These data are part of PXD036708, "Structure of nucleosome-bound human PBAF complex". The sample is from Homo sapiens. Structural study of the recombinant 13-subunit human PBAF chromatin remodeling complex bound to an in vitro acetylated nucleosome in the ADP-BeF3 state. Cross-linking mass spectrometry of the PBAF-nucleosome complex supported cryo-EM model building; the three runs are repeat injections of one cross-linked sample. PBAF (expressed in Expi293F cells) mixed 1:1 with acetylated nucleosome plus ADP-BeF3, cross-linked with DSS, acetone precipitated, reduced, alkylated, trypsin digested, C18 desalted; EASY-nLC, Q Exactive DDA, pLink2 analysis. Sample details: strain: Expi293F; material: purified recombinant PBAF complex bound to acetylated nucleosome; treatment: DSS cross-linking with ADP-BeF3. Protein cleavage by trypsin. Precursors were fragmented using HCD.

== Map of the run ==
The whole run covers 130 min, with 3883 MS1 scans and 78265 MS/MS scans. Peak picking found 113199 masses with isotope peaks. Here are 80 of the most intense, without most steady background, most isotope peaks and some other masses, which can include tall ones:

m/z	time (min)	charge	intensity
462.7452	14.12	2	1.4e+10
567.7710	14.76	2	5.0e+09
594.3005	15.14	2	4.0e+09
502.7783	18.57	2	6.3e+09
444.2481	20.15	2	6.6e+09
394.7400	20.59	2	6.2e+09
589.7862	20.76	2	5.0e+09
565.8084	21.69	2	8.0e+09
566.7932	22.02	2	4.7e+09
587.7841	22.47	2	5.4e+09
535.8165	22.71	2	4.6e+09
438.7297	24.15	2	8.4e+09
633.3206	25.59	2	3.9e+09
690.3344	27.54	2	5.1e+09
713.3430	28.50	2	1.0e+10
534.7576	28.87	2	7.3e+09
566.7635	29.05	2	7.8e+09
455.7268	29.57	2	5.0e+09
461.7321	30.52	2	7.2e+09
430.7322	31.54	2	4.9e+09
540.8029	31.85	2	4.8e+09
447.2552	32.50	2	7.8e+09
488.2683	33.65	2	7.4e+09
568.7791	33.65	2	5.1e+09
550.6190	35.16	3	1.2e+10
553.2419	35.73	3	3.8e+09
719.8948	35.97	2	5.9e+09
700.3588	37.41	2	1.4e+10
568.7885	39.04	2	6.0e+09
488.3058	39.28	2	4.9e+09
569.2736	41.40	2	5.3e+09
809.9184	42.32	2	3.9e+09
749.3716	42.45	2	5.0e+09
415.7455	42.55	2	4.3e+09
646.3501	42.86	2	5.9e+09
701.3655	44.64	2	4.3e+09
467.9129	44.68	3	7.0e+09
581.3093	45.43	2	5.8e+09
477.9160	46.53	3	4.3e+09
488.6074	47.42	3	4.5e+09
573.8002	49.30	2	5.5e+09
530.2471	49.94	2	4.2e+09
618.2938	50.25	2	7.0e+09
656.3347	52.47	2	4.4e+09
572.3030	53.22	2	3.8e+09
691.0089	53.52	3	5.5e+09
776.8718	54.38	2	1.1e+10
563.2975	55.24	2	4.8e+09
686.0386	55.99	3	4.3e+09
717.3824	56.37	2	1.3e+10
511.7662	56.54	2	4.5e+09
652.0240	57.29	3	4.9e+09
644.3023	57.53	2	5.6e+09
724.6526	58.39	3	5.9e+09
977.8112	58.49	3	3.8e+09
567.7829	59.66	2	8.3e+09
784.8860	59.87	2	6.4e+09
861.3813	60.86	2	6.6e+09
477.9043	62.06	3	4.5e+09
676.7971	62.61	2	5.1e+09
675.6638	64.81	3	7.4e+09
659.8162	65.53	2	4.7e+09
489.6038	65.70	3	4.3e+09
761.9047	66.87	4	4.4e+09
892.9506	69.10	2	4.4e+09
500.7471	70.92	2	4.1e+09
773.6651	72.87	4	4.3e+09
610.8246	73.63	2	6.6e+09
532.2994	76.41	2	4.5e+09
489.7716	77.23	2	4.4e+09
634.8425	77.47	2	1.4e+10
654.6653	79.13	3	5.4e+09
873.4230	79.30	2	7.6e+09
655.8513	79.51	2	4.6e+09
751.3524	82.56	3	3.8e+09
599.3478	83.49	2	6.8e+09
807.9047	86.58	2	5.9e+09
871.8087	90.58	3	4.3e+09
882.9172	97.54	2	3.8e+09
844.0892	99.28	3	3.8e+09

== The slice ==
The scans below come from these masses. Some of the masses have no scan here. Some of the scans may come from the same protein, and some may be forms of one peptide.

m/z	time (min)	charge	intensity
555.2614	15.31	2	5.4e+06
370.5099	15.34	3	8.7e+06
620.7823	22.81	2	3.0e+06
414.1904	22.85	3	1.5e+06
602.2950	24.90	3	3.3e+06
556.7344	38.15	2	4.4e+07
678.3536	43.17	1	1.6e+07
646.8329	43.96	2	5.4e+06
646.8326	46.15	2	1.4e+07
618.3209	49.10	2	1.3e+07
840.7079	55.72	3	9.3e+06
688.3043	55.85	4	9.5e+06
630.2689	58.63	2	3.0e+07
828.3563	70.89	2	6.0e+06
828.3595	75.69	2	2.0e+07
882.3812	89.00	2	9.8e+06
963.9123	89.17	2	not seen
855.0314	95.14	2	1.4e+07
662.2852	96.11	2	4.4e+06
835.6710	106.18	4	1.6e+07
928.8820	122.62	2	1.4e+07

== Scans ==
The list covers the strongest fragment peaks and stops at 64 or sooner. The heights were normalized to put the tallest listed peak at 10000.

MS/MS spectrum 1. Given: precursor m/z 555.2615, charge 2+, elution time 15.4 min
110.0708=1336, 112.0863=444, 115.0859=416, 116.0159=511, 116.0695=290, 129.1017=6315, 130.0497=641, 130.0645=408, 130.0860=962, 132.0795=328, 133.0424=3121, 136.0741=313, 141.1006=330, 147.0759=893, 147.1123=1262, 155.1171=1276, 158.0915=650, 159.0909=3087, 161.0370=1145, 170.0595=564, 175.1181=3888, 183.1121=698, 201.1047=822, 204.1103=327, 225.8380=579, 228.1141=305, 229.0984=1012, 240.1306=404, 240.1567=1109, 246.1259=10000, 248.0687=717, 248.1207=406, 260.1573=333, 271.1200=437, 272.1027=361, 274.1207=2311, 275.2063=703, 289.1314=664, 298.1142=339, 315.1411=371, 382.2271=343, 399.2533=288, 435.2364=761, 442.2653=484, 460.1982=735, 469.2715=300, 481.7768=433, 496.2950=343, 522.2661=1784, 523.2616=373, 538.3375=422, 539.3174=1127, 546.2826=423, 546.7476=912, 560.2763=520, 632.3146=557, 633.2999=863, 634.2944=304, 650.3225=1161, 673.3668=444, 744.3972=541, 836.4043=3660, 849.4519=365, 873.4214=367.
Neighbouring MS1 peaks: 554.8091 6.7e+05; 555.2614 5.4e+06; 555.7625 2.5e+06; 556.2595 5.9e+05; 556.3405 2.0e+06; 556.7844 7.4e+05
Possible identities: {"C[Carbamidomethyl]LWQSC[Carbamidomethyl]KK": "99%"}
From: AT-rich interactive domain-containing protein 2 (ARID2, Q68CP9)
Ions assigned: 129.1017 = y1-H2O, 130.0860 = y1-NH3, 133.0424 = a1, 147.1123 = y1, 159.0909 = imm. W, 246.1259 = a2, 248.0687 = int SC[Carbamidomethyl], 274.1207 = b2, 275.2063 = y2, 289.1314 = int C[Carbamidomethyl]K, 315.1411 = int WQ, 435.2364 = y3, 460.1982 = b3, 522.2661 = y4, 546.7476 = prec-NH3²⁺, 632.3146 = y5-H2O, 633.2999 = y5-NH3, 650.3225 = y5, 836.4043 = y6

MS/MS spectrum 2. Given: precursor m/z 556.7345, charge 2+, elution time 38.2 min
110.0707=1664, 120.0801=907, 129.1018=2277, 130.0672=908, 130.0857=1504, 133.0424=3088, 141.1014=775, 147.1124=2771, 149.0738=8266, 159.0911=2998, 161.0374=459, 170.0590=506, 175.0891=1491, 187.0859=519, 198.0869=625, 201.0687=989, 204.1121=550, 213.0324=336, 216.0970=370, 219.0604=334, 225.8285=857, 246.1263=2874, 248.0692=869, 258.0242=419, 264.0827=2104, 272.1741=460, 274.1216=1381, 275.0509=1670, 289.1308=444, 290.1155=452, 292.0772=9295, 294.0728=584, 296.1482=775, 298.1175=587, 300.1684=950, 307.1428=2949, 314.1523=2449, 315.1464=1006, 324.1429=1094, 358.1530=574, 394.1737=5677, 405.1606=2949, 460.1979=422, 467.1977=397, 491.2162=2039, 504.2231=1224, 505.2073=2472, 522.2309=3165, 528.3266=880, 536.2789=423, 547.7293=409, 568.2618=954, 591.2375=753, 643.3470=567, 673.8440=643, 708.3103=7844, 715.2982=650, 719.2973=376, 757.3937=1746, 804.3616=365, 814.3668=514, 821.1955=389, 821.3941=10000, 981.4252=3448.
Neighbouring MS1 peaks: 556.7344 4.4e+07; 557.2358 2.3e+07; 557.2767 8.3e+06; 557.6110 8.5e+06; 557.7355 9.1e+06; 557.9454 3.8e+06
Possible identities: {"MC[Carbamidomethyl]LWQSC[Carbamidomethyl]K": "99%"}
From: AT-rich interactive domain-containing protein 2 (ARID2, Q68CP9)
Ions assigned: 129.1018 = y1-H2O, 130.0857 = y1-NH3, 133.0424 = imm. C(cam), 147.1124 = y1, 159.0911 = imm. W, 198.0869 = int QS-H2O, 216.0970 = int QS, 246.1263 = int C[Carbamidomethyl]L-CO, 248.0692 = int SC[Carbamidomethyl], 264.0827 = a2, 272.1741 = int LW-CO, 274.1216 = int C[Carbamidomethyl]L, 289.1308 = y2-H2O, 290.1155 = y2-NH3, 292.0772 = b2, 300.1684 = int LW, 307.1428 = y2, 315.1464 = int WQ, 394.1737 = y3, 405.1606 = b3, 460.1979 = int C[Carbamidomethyl]LW, 491.2162 = y7²⁺, 504.2231 = y4-H2O, 505.2073 = y4-NH3, 522.2309 = y4, 547.7293 = prec-H2O²⁺, 591.2375 = b4, 708.3103 = y5, 719.2973 = b5, 804.3616 = y6-NH3, 821.3941 = y6, 981.4252 = y7

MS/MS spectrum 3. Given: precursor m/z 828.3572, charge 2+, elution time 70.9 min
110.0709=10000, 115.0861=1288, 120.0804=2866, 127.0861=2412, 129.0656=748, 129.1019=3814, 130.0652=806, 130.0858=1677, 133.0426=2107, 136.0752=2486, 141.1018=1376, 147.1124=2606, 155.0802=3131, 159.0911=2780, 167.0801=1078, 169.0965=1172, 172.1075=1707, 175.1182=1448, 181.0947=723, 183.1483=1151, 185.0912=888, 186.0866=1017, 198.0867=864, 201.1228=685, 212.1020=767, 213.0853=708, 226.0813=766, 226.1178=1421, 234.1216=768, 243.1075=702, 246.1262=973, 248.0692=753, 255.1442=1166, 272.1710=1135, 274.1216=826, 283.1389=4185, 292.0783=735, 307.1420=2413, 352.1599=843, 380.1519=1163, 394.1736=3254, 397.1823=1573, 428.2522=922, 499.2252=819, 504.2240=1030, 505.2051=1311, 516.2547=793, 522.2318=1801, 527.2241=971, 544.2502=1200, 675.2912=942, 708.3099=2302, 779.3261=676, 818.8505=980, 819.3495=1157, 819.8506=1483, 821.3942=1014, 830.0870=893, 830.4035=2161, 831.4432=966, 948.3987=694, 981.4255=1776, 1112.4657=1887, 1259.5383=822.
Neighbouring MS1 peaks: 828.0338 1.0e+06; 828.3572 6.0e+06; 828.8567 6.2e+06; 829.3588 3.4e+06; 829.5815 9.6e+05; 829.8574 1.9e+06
Relative to scan 2, this peptide measures about 543.25 Da heavier. Shared peaks include that scan's y1, y2, y3, y4, y5, y6 and y7. Moved by the same mass: scan 2's b3 to 948.3987 (b8 here).
Possible identities: {"PGQNFMC[Carbamidomethyl]LWQSC[Carbamidomethyl]K": "99%"}
From: AT-rich interactive domain-containing protein 2 (ARID2, Q68CP9)
Ions assigned: 120.0804 = imm. F, 127.0861 = a2, 129.1019 = y1-H2O, 130.0858 = y1-NH3, 133.0426 = imm. C(cam), 147.1124 = y1, 155.0802 = b2, 159.0911 = imm. W, 186.0866 = int GQ, 243.1075 = int QN, 246.1262 = int C[Carbamidomethyl]L-CO, 248.0692 = int SC[Carbamidomethyl], 255.1442 = a3, 274.1216 = int C[Carbamidomethyl]L, 283.1389 = b3, 292.0783 = int MC[Carbamidomethyl], 307.1420 = y2, 380.1519 = b4-NH3, 394.1736 = y3, 397.1823 = b4, 504.2240 = y4-H2O, 505.2051 = y4-NH3, 516.2547 = a5, 522.2318 = y4, 527.2241 = b5-NH3, 544.2502 = b5, 675.2912 = b6, 708.3099 = y5, 819.3495 = prec-H2O²⁺, 819.8506 = prec-NH3²⁺, 821.3942 = y6, 948.3987 = b8, 981.4255 = y7, 1112.4657 = y8, 1259.5383 = y9

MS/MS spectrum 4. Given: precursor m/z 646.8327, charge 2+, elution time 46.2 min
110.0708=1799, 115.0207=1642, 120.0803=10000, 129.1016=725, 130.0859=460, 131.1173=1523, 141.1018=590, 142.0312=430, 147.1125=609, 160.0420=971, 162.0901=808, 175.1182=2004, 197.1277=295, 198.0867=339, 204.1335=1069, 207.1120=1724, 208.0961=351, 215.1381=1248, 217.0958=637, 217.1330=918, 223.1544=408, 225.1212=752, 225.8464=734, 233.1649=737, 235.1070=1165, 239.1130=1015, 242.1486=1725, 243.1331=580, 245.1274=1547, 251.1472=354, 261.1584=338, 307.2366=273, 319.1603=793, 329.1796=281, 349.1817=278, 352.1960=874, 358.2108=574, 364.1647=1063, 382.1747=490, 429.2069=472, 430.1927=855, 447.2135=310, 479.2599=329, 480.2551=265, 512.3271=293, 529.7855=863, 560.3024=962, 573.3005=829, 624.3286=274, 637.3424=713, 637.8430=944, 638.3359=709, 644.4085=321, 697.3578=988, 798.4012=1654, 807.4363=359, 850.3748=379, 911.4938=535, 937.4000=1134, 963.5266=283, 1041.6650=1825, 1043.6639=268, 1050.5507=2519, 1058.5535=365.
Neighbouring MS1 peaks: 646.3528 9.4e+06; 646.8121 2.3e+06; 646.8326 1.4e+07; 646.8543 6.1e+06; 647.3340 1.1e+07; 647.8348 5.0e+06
Possible identities: {"FSFITHLQD[Carbamidomethyl]K": "75%"}
From: AT-rich interactive domain-containing protein 2 (ARID2, Q68CP9), if the peptide is right
Ions assigned: 110.0708 = imm. H, 120.0803 = imm. F, 129.1016 = y1-H2O, 130.0859 = y1-NH3, 147.1125 = y1, 197.1277 = int IT-H2O, 207.1120 = a2, 215.1381 = int IT, 217.0958 = b2-H2O, 223.1544 = int HL-CO, 233.1649 = int FI-CO, 235.1070 = b2, 239.1130 = int TH, 242.1486 = int LQ, 251.1472 = int HL, 261.1584 = int FI, 319.1603 = y2, 349.1817 = y5²⁺, 352.1960 = int ITH, 364.1647 = b3-H2O, 382.1747 = b3, 429.2069 = y3-H2O, 430.1927 = y3-NH3, 447.2135 = y3, 480.2551 = int THLQ, 529.7855 = y8²⁺, 560.3024 = y4, 573.3005 = y9²⁺, 697.3578 = y5, 798.4012 = y6, 911.4938 = y7, 1058.5535 = y8

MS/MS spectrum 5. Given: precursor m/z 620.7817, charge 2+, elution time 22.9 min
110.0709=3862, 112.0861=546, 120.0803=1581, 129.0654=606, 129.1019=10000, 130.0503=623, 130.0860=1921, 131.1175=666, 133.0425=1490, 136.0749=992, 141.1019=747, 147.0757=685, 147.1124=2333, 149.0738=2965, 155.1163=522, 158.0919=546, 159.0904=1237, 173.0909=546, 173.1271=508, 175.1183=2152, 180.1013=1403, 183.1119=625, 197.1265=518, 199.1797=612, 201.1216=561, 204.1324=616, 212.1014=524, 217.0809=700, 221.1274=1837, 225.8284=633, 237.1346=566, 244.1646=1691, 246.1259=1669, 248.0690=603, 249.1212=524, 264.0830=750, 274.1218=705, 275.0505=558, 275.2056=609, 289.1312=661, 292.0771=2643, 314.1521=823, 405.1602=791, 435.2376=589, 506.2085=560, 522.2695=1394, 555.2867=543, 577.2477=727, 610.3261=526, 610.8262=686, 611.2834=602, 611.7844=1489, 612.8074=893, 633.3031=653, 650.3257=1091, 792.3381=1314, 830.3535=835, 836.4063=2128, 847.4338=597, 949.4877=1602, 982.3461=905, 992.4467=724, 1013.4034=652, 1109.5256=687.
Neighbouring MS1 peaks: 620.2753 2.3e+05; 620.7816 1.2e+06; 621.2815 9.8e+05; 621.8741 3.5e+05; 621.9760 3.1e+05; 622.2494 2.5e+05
Against scan 2, the neutral mass is about 128.09 Da heavier. Recurring here: that scan's b2, b3 and y1. Shifted by that mass: scan 2's y2 to 435.2376 (y3 here), y3 to 522.2695 (y4 here), y4 to 650.3257 (y5 here), y5 to 836.4063 (y6 here), y6 to 949.4877 (y7 here).
Possible identities: {"MC[Carbamidomethyl]LWQSC[Carbamidomethyl]KK": "99%"}
From: AT-rich interactive domain-containing protein 2 (ARID2, Q68CP9)
Ions assigned: 129.1019 = y1-H2O, 130.0860 = y1-NH3, 133.0425 = imm. C(cam), 147.1124 = y1, 159.0904 = imm. W, 264.0830 = a2, 275.2056 = y2, 292.0771 = b2, 405.1602 = b3, 435.2376 = y3, 522.2695 = y4, 611.7844 = prec-H2O²⁺, 633.3031 = y5-NH3, 650.3257 = y5, 836.4063 = y6, 949.4877 = y7, 1109.5256 = y8

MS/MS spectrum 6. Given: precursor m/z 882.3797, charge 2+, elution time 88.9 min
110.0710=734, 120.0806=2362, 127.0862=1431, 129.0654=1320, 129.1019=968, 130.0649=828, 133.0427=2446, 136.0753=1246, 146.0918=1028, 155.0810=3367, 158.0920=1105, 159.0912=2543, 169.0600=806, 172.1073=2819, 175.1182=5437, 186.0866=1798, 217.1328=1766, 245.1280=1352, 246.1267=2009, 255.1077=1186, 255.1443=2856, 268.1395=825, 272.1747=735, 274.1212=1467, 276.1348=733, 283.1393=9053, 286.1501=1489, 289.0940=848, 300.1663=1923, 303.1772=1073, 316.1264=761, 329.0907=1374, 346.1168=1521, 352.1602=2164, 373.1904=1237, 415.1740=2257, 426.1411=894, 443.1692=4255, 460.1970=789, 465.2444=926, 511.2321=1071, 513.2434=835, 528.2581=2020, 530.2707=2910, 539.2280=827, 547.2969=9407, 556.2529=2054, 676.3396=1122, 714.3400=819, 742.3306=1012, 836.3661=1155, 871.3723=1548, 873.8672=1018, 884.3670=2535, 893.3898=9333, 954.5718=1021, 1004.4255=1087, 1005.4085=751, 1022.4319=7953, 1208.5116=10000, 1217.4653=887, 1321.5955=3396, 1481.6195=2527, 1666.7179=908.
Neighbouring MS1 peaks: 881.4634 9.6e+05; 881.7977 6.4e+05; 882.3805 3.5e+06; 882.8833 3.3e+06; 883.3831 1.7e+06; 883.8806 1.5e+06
Possible identities: {"PGQC[Carbamidomethyl]LWEGC[Carbamidomethyl]EPFQR": "99%"}
From: AT-rich interactive domain-containing protein 2 (ARID2, Q68CP9)
Ions assigned: 120.0806 = imm. F, 127.0862 = a2, 133.0427 = imm. C(cam), 155.0810 = b2, 158.0920 = y1-NH3, 159.0912 = imm. W, 175.1182 = y1, 186.0866 = int GQ, 217.1328 = int PF-CO, 245.1280 = int PF, 246.1267 = int C[Carbamidomethyl]L-CO, 255.1443 = a3, 274.1212 = int C[Carbamidomethyl]L, 276.1348 = int FQ, 283.1393 = b3, 286.1501 = y2-NH3, 289.0940 = int QC[Carbamidomethyl], 303.1772 = y2, 316.1264 = int WE, 346.1168 = int GQC[Carbamidomethyl], 415.1740 = a4, 426.1411 = b4-NH3, 443.1692 = b4, 460.1970 = int C[Carbamidomethyl]LW, 528.2581 = a5, 530.2707 = y4-NH3, 539.2280 = b5-NH3, 547.2969 = y4, 556.2529 = b5, 676.3396 = y5, 714.3400 = a6, 742.3306 = b6, 836.3661 = y6, 871.3723 = b7, 873.8672 = prec-NH3²⁺, 893.3898 = y7, 1004.4255 = y8-H2O, 1005.4085 = y8-NH3, 1022.4319 = y8, 1208.5116 = y9, 1217.4653 = b10, 1321.5955 = y10, 1481.6195 = y11, 1666.7179 = y13

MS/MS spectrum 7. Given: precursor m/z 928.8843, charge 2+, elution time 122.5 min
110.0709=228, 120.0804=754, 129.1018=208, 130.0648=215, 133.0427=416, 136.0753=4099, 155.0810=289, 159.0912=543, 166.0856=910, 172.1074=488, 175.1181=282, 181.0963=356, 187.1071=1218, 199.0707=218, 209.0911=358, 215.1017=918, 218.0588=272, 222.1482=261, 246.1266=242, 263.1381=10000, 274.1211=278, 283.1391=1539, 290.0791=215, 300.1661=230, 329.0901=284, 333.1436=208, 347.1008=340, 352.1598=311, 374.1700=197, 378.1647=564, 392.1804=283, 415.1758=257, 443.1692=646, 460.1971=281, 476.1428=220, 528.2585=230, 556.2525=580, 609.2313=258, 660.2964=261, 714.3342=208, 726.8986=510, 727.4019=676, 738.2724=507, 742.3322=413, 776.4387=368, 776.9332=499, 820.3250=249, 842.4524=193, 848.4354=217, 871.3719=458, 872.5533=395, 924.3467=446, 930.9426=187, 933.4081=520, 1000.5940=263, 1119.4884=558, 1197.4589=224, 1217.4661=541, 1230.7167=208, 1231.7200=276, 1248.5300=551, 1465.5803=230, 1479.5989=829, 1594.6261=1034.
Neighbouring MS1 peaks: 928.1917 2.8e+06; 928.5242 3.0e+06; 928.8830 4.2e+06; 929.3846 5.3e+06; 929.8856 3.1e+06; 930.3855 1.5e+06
Possible identities: {"DVYPGQC[Carbamidomethyl]LWEGC[Carbamidomethyl]EPF": "99%"}
From: AT-rich interactive domain-containing protein 2 (ARID2, Q68CP9)
Ions assigned: 120.0804 = imm. F, 133.0427 = imm. C(cam), 136.0753 = imm. Y, 155.0810 = int PG, 159.0912 = imm. W, 166.0856 = y1, 187.1071 = a2, 215.1017 = b2, 218.0588 = int GC[Carbamidomethyl], 246.1266 = int C[Carbamidomethyl]L-CO, 263.1381 = y2, 274.1211 = int C[Carbamidomethyl]L, 283.1391 = int PGQ, 290.0791 = int C[Carbamidomethyl]E, 329.0901 = int EGC[Carbamidomethyl]-H2O, 347.1008 = int EGC[Carbamidomethyl], 374.1700 = y3-H2O, 378.1647 = b3, 392.1804 = y3, 443.1692 = int PGQC[Carbamidomethyl], 460.1971 = int C[Carbamidomethyl]LW, 476.1428 = int EGC[Carbamidomethyl]E, 556.2525 = int PGQC[Carbamidomethyl]L, 609.2313 = y5, 660.2964 = b6, 738.2724 = y6, 742.3322 = int PGQC[Carbamidomethyl]LW, 820.3250 = b7, 924.3467 = y7, 933.4081 = b8, 1119.4884 = b9, 1197.4589 = y9, 1248.5300 = b10, 1465.5803 = b12, 1479.5989 = y12, 1594.6261 = b13

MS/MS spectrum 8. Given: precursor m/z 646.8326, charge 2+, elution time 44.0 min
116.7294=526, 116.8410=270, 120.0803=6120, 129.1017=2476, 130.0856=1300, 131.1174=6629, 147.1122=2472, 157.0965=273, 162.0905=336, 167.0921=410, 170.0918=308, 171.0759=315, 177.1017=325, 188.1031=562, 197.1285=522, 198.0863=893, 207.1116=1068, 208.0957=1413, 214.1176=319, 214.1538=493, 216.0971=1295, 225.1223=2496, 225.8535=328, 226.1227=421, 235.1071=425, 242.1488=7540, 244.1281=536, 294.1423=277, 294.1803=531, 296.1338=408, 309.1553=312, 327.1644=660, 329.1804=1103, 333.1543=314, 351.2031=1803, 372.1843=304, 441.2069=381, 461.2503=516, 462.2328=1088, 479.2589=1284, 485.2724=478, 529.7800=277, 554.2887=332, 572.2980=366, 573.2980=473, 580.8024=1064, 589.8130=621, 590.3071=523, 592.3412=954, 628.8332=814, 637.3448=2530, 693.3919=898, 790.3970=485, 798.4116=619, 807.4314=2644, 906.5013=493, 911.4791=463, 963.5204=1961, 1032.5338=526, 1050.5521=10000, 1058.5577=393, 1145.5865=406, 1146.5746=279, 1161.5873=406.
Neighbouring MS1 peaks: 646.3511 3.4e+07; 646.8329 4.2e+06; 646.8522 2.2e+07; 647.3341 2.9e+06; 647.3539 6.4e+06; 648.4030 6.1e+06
Possible identities: {"FSFITH[Carbamidomethyl]LQDK": "70%"}
From: AT-rich interactive domain-containing protein 2 (ARID2, Q68CP9), if the peptide is right
Ions assigned: 120.0803 = imm. F, 129.1017 = y1-H2O, 130.0856 = y1-NH3, 147.1122 = y1, 207.1116 = a2, 235.1071 = b2, 244.1281 = y2-H2O, 372.1843 = y3-H2O, 485.2724 = y4-H2O, 529.7800 = y8²⁺, 573.2980 = y9²⁺, 790.3970 = b6, 798.4116 = y6, 911.4791 = y7, 1058.5577 = y8, 1145.5865 = y9, 1146.5746 = b9

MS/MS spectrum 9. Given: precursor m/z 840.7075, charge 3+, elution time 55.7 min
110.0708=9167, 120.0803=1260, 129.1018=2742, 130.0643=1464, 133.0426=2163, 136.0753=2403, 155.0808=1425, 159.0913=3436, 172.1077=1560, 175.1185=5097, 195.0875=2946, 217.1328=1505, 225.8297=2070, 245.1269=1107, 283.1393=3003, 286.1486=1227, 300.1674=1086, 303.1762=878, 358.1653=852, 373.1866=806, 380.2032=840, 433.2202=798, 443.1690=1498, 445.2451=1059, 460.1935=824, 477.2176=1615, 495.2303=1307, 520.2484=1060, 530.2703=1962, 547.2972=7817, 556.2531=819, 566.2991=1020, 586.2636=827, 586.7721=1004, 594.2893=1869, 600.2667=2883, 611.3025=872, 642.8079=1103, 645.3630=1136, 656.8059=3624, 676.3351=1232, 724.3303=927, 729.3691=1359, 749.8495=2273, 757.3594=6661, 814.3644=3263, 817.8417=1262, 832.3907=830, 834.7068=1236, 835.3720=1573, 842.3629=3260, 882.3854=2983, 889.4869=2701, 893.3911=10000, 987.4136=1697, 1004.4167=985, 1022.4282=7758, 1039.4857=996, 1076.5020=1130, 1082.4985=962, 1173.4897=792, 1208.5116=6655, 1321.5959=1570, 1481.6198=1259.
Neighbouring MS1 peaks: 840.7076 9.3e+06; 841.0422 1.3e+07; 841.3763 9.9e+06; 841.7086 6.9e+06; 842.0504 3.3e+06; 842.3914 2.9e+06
Against scan 6, this peptide measures about 756.36 Da heavier. The peaks in common include that scan's y2, y4, y5, y7, y8, y9, y10 and y11. Moved by the same mass: that scan's b3 to 1039.4857 (b10 here).
Possible identities: {"HGGKDVYPGQC[Carbamidomethyl]LWEGC[Carbamidomethyl]EPFQR": "99%"}
From: AT-rich interactive domain-containing protein 2 (ARID2, Q68CP9)
Ions assigned: 110.0708 = imm. H, 120.0803 = imm. F, 133.0426 = imm. C(cam), 136.0753 = imm. Y, 155.0808 = int PG, 159.0913 = imm. W, 175.1185 = y1, 195.0875 = b2, 217.1328 = int PF-CO, 245.1269 = int PF, 283.1393 = int PGQ, 286.1486 = y2-NH3, 300.1674 = int LW, 303.1762 = y2, 373.1866 = int PFQ, 380.2032 = b4, 433.2202 = y3-NH3, 443.1690 = int PGQC[Carbamidomethyl], 477.2176 = b5-H2O, 495.2303 = b5, 520.2484 = b10²⁺, 530.2703 = y4-NH3, 547.2972 = y4, 556.2531 = int PGQC[Carbamidomethyl]L, 566.2991 = a6, 594.2893 = b6, 600.2667 = b11²⁺, 656.8059 = b12²⁺, 676.3351 = y5, 729.3691 = a7, 749.8495 = b13²⁺, 757.3594 = b7, 814.3644 = b14²⁺, 834.7068 = prec-H2O³⁺, 882.3854 = y14²⁺, 893.3911 = y7, 987.4136 = b17²⁺, 1004.4167 = y8-H2O, 1022.4282 = y8, 1039.4857 = b10, 1173.4897 = b20²⁺, 1208.5116 = y9, 1321.5959 = y10, 1481.6198 = y11

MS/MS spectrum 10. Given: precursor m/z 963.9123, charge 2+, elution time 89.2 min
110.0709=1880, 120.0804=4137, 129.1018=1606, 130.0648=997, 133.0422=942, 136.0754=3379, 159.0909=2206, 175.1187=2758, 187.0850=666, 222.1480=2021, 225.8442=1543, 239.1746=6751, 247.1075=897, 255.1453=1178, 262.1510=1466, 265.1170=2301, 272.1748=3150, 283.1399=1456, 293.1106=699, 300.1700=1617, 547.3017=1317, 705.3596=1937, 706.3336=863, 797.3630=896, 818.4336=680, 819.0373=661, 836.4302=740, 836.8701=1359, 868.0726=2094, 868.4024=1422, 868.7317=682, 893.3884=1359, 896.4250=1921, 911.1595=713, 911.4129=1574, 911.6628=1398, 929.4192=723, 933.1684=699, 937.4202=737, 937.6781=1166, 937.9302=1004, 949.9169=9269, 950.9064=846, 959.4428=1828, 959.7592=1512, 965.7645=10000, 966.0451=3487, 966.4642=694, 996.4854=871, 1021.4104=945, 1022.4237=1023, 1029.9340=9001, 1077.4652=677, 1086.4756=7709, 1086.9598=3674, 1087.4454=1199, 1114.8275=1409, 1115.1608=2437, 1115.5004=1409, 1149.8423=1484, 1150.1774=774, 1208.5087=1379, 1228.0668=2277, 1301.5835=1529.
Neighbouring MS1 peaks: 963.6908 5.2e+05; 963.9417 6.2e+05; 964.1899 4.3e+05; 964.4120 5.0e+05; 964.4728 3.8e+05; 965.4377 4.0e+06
Against scan 6, the neutral mass is about 163.07 Da heavier. Recurring here: that scan's y1, y4, y7, y8 and y9.
Possible identities: {"YPGQC[Carbamidomethyl]LWEGC[Carbamidomethyl]EPFQR": "70%"}
From: AT-rich interactive domain-containing protein 2 (ARID2, Q68CP9), if the peptide is right
Ions assigned: 120.0804 = imm. F, 133.0422 = imm. C(cam), 136.0754 = imm. Y, 159.0909 = imm. W, 175.1187 = y1, 547.3017 = y4, 893.3884 = y7, 1022.4237 = y8, 1208.5087 = y9

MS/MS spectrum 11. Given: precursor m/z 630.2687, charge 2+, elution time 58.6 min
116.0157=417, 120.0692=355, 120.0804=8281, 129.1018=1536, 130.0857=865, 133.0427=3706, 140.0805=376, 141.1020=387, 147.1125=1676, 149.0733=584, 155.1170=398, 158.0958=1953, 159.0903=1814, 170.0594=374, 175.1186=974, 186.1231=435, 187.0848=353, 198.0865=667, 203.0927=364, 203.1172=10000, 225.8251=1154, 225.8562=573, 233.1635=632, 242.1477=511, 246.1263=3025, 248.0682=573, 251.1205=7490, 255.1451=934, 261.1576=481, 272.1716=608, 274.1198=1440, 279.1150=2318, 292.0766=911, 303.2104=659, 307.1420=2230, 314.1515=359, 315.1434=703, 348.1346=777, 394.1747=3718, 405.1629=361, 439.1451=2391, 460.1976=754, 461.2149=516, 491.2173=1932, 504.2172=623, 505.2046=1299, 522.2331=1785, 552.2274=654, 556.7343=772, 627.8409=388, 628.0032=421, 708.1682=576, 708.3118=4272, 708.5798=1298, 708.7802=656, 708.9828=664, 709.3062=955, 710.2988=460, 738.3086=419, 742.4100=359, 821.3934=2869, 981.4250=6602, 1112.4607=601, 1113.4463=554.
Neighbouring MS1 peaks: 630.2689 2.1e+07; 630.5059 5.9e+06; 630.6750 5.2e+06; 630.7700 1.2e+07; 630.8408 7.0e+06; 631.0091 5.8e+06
Compared with scan 2, this peptide measures about 147.07 Da heavier. Recurring here: that scan's y1, y2, y3, y4, y5, y6, y7 and y7²⁺. Moved by the same mass: that scan's b2 to 439.1451 (b3 here), b3 to 552.2274 (b4 here), b4 to 738.3086 (b5 here).
Possible identities: {"FMC[Carbamidomethyl]LWQSC[Carbamidomethyl]K": "99%"}
From: AT-rich interactive domain-containing protein 2 (ARID2, Q68CP9)
Ions assigned: 120.0804 = imm. F, 129.1018 = y1-H2O, 130.0857 = y1-NH3, 133.0427 = imm. C(cam), 147.1125 = y1, 159.0903 = imm. W, 246.1263 = int C[Carbamidomethyl]L-CO, 248.0682 = int SC[Carbamidomethyl], 251.1205 = a2, 274.1198 = int C[Carbamidomethyl]L, 279.1150 = b2, 292.0766 = int MC[Carbamidomethyl], 307.1420 = y2, 315.1434 = int WQ, 394.1747 = y3, 405.1629 = int MC[Carbamidomethyl]L, 439.1451 = b3, 460.1976 = int C[Carbamidomethyl]LW, 491.2173 = y7²⁺, 504.2172 = y4-H2O, 505.2046 = y4-NH3, 522.2331 = y4, 552.2274 = b4, 556.7343 = y8²⁺, 708.3118 = y5, 738.3086 = b5, 821.3934 = y6, 981.4250 = y7, 1112.4607 = y8

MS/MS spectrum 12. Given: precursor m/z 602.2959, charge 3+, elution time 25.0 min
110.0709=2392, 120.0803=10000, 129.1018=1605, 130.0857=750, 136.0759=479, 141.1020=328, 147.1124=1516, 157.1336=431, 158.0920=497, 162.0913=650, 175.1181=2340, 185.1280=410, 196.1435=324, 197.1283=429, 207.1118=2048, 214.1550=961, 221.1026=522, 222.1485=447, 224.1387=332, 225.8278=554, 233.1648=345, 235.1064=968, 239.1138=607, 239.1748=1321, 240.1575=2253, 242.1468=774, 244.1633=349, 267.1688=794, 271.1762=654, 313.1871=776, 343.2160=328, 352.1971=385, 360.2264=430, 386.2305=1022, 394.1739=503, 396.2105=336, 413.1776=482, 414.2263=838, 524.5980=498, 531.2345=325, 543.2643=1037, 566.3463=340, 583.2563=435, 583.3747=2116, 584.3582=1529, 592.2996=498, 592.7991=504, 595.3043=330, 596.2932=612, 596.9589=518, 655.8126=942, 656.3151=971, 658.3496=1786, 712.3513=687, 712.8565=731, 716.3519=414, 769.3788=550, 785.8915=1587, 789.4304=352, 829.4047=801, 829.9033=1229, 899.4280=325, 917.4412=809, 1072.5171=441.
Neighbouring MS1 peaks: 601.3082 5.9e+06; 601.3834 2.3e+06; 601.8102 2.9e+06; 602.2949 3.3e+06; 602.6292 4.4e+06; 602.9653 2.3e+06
Possible identities: {"FSFITHLQDK[Carbamidomethyl]HC[Carbamidomethyl]SK": "70%"}
From: AT-rich interactive domain-containing protein 2 (ARID2, Q68CP9), if the peptide is right
Ions assigned: 110.0709 = imm. H, 120.0803 = imm. F, 129.1018 = y1-H2O, 130.0857 = y1-NH3, 147.1124 = y1, 207.1118 = a2, 214.1550 = int LQ-CO, 221.1026 = int TH-H2O, 235.1064 = b2, 239.1138 = int TH, 242.1468 = int LQ, 352.1971 = int ITH, 394.1739 = y3, 531.2345 = y4, 596.2932 = prec-H2O³⁺, 655.8126 = y10²⁺, 656.3151 = y10²⁺ 13C, 712.3513 = y11²⁺, 712.8565 = y11²⁺ 13C, 716.3519 = y5, 785.8915 = y12²⁺, 829.4047 = y13²⁺, 829.9033 = b13²⁺, 1072.5171 = y8

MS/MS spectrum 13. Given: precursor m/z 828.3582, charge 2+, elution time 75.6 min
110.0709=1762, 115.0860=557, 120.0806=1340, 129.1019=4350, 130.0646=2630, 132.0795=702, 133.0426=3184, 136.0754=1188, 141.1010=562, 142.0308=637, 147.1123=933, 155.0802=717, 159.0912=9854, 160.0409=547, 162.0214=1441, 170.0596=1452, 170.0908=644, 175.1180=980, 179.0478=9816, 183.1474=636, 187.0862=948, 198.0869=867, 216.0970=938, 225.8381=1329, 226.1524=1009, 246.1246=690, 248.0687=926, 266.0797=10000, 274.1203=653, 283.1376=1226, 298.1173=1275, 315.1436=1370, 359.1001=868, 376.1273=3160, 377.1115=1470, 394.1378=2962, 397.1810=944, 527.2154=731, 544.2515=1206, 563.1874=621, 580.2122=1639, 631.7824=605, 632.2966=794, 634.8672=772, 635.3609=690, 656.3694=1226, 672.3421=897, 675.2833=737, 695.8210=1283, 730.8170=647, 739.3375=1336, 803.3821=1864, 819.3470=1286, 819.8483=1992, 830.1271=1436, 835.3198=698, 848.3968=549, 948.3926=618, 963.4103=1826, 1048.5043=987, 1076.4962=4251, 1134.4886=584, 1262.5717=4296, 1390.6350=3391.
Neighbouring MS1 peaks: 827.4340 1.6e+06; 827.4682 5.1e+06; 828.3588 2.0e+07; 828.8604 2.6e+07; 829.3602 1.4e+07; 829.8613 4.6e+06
Possible identities: {"KPGQNFMC[Carbamidomethyl]LWQSC[Carbamidomethyl]": "99%"}
From: AT-rich interactive domain-containing protein 2 (ARID2, Q68CP9)
Ions assigned: 120.0806 = imm. F, 133.0426 = imm. C(cam), 155.0802 = int PG, 159.0912 = imm. W, 179.0478 = y1, 198.0869 = int QS-H2O, 216.0970 = int QS, 226.1524 = b2, 246.1246 = int C[Carbamidomethyl]L-CO, 248.0687 = y2-H2O, 266.0797 = y2, 274.1203 = int C[Carbamidomethyl]L, 283.1376 = int PGQ, 315.1436 = int WQ, 376.1273 = y3-H2O, 377.1115 = y3-NH3, 394.1378 = y3, 397.1810 = int PGQN, 544.2515 = int PGQNF, 563.1874 = y4-NH3, 580.2122 = y4, 631.7824 = b10²⁺, 672.3421 = b6, 675.2833 = y5-H2O, 695.8210 = b11²⁺, 730.8170 = b12-NH3²⁺, 739.3375 = b12²⁺, 803.3821 = b7, 819.3470 = prec-H2O²⁺, 819.8483 = prec-NH3²⁺, 835.3198 = y6-H2O, 963.4103 = b8, 1048.5043 = a9, 1076.4962 = b9, 1262.5717 = b10, 1390.6350 = b11

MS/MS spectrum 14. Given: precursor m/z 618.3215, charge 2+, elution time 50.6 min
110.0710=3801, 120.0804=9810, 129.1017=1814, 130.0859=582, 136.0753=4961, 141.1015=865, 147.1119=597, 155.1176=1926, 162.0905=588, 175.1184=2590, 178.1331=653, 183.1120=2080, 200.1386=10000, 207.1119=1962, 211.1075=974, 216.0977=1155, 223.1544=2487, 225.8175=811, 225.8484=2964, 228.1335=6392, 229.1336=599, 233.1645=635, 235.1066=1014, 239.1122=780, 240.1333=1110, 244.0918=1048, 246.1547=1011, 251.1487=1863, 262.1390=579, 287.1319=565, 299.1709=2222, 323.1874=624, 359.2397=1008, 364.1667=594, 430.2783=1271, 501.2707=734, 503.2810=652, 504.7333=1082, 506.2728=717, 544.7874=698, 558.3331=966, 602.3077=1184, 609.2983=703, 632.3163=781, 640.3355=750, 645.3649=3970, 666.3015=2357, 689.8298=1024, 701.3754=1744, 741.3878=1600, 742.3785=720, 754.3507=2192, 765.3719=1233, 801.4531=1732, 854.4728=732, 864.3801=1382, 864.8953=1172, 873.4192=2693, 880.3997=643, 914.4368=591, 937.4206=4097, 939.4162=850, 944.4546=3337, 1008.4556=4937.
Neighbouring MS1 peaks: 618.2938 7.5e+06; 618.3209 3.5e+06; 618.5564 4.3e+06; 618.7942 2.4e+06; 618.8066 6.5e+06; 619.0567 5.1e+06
Possible identities: {"FSFITHLQDK": "99%"}
From: AT-rich interactive domain-containing protein 2 (ARID2, Q68CP9)
Ions assigned: 110.0710 = imm. H, 120.0804 = imm. F, 129.1017 = y1-H2O, 130.0859 = y1-NH3, 147.1119 = y1, 207.1119 = a2, 235.1066 = b2, 262.1390 = y2, 364.1667 = b3-H2O, 501.2707 = y8²⁺, 503.2810 = y4, 544.7874 = y9²⁺, 640.3355 = y5, 741.3878 = y6, 854.4728 = y7
Apparently also in the isolation window: HIIENAKQDVDDEYGVSQALAR [z=4] - 175.1184 = y1, 246.1547 = y2, 251.1487 = b2, 359.2397 = y3, 430.2783 = y4, 558.3331 = y5, 645.3649 = y6, 801.4531 = y8

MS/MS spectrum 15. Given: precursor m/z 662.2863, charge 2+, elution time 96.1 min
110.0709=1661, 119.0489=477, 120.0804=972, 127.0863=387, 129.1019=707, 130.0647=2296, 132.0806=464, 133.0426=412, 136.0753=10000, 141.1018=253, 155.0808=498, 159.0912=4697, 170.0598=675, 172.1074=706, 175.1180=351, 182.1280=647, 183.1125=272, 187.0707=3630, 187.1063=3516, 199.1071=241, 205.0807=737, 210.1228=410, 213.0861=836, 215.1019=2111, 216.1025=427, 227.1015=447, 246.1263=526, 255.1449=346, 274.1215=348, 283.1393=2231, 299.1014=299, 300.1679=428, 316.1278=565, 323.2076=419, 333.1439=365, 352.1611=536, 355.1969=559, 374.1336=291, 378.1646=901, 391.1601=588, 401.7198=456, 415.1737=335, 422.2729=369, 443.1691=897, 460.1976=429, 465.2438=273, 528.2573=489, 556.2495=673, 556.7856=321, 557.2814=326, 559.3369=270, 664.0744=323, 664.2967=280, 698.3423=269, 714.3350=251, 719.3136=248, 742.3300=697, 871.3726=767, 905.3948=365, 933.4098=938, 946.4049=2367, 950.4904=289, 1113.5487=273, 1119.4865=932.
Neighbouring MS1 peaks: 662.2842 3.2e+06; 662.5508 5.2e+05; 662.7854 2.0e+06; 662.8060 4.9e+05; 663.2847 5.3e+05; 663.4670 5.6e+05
Possible identities: {"DVYPGQC[Carbamidomethyl]LWEG": "35%"}
From: AT-rich interactive domain-containing protein 2 (ARID2, Q68CP9), if the peptide is right
Ions assigned: 127.0863 = int PG-CO, 133.0426 = imm. C(cam), 136.0753 = imm. Y, 155.0808 = int PG, 159.0912 = imm. W, 187.0707 = y2-H2O, 187.1063 = a2, 205.0807 = y2, 215.1019 = b2, 246.1263 = int C[Carbamidomethyl]L-CO, 274.1215 = int C[Carbamidomethyl]L, 283.1393 = int PGQ, 300.1679 = int LW, 316.1278 = int WE, 378.1646 = b3, 391.1601 = y3, 443.1691 = int PGQC[Carbamidomethyl], 460.1976 = int C[Carbamidomethyl]LW, 556.2495 = int PGQC[Carbamidomethyl]L, 742.3300 = int PGQC[Carbamidomethyl]LW, 933.4098 = b8, 946.4049 = y8, 1119.4865 = b9

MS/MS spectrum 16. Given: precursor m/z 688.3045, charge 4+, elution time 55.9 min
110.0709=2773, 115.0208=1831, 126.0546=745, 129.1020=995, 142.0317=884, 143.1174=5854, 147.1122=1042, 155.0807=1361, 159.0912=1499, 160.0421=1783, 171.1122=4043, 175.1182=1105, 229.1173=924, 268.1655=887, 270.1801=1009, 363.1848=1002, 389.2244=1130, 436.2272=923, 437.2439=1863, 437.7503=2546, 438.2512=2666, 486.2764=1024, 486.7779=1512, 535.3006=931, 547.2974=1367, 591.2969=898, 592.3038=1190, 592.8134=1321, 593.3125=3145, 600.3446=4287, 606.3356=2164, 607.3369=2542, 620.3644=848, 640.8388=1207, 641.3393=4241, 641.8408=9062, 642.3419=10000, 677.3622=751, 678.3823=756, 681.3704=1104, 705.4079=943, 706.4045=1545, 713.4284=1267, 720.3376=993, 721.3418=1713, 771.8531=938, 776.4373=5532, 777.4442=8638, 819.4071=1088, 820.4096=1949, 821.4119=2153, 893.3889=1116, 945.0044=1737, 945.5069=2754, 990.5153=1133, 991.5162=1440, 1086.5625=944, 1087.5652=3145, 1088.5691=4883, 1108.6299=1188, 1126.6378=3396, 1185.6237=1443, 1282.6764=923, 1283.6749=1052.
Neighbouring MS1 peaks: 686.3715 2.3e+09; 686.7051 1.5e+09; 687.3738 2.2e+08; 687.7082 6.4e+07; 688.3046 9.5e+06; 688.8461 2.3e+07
Possible identities: {"TEHGGKDVYPGQC[Carbamidomethyl]LWEGC[Carbamidomethyl]EPFQR": "40%"}
From: AT-rich interactive domain-containing protein 2 (ARID2, Q68CP9), if the peptide is right
Ions assigned: 110.0709 = imm. H, 159.0912 = imm. W, 175.1182 = y1, 547.2974 = y4, 771.8531 = b14²⁺, 893.3889 = y7

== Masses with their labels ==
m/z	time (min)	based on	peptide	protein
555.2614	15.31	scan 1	C[Carbamidomethyl]LWQSC[Carbamidomethyl]KK	ARID2
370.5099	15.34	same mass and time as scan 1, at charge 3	C[Carbamidomethyl]LWQSC[Carbamidomethyl]KK	ARID2
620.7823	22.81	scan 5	MC[Carbamidomethyl]LWQSC[Carbamidomethyl]KK	ARID2
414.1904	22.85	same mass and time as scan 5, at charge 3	MC[Carbamidomethyl]LWQSC[Carbamidomethyl]KK	ARID2
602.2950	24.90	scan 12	FSFITHLQDK[Carbamidomethyl]HC[Carbamidomethyl]SK (uncertain)	ARID2, if the peptide is right
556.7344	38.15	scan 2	MC[Carbamidomethyl]LWQSC[Carbamidomethyl]K	ARID2
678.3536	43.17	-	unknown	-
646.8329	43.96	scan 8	FSFITH[Carbamidomethyl]LQDK (uncertain)	ARID2, if the peptide is right
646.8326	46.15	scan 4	FSFITHLQD[Carbamidomethyl]K (uncertain)	ARID2, if the peptide is right
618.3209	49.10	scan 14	FSFITHLQDK	ARID2
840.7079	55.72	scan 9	HGGKDVYPGQC[Carbamidomethyl]LWEGC[Carbamidomethyl]EPFQR	ARID2
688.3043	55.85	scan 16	TEHGGKDVYPGQC[Carbamidomethyl]LWEGC[Carbamidomethyl]EPFQR (only a guess)	ARID2, if the peptide is right
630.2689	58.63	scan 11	FMC[Carbamidomethyl]LWQSC[Carbamidomethyl]K	ARID2
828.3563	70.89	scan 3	PGQNFMC[Carbamidomethyl]LWQSC[Carbamidomethyl]K	ARID2
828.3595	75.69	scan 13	KPGQNFMC[Carbamidomethyl]LWQSC[Carbamidomethyl]	ARID2
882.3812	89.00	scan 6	PGQC[Carbamidomethyl]LWEGC[Carbamidomethyl]EPFQR	ARID2
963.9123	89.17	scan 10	YPGQC[Carbamidomethyl]LWEGC[Carbamidomethyl]EPFQR (uncertain)	ARID2, if the peptide is right
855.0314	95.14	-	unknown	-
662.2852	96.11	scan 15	DVYPGQC[Carbamidomethyl]LWEG (only a guess)	ARID2, if the peptide is right
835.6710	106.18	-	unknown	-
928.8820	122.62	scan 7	DVYPGQC[Carbamidomethyl]LWEGC[Carbamidomethyl]EPF	ARID2

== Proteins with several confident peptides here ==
- Scans 1, 2, 3, 5, 6, 7, 9, 11, 13 and 14: 10 peptides of AT-rich interactive domain-containing protein 2 (ARID2, Q68CP9). These scans cover residues 1627-1641, 1657-1677 and 1680-1689 of its 1835 residues. Scans 4, 8, 10, 12, 15 and 16 may belong here too.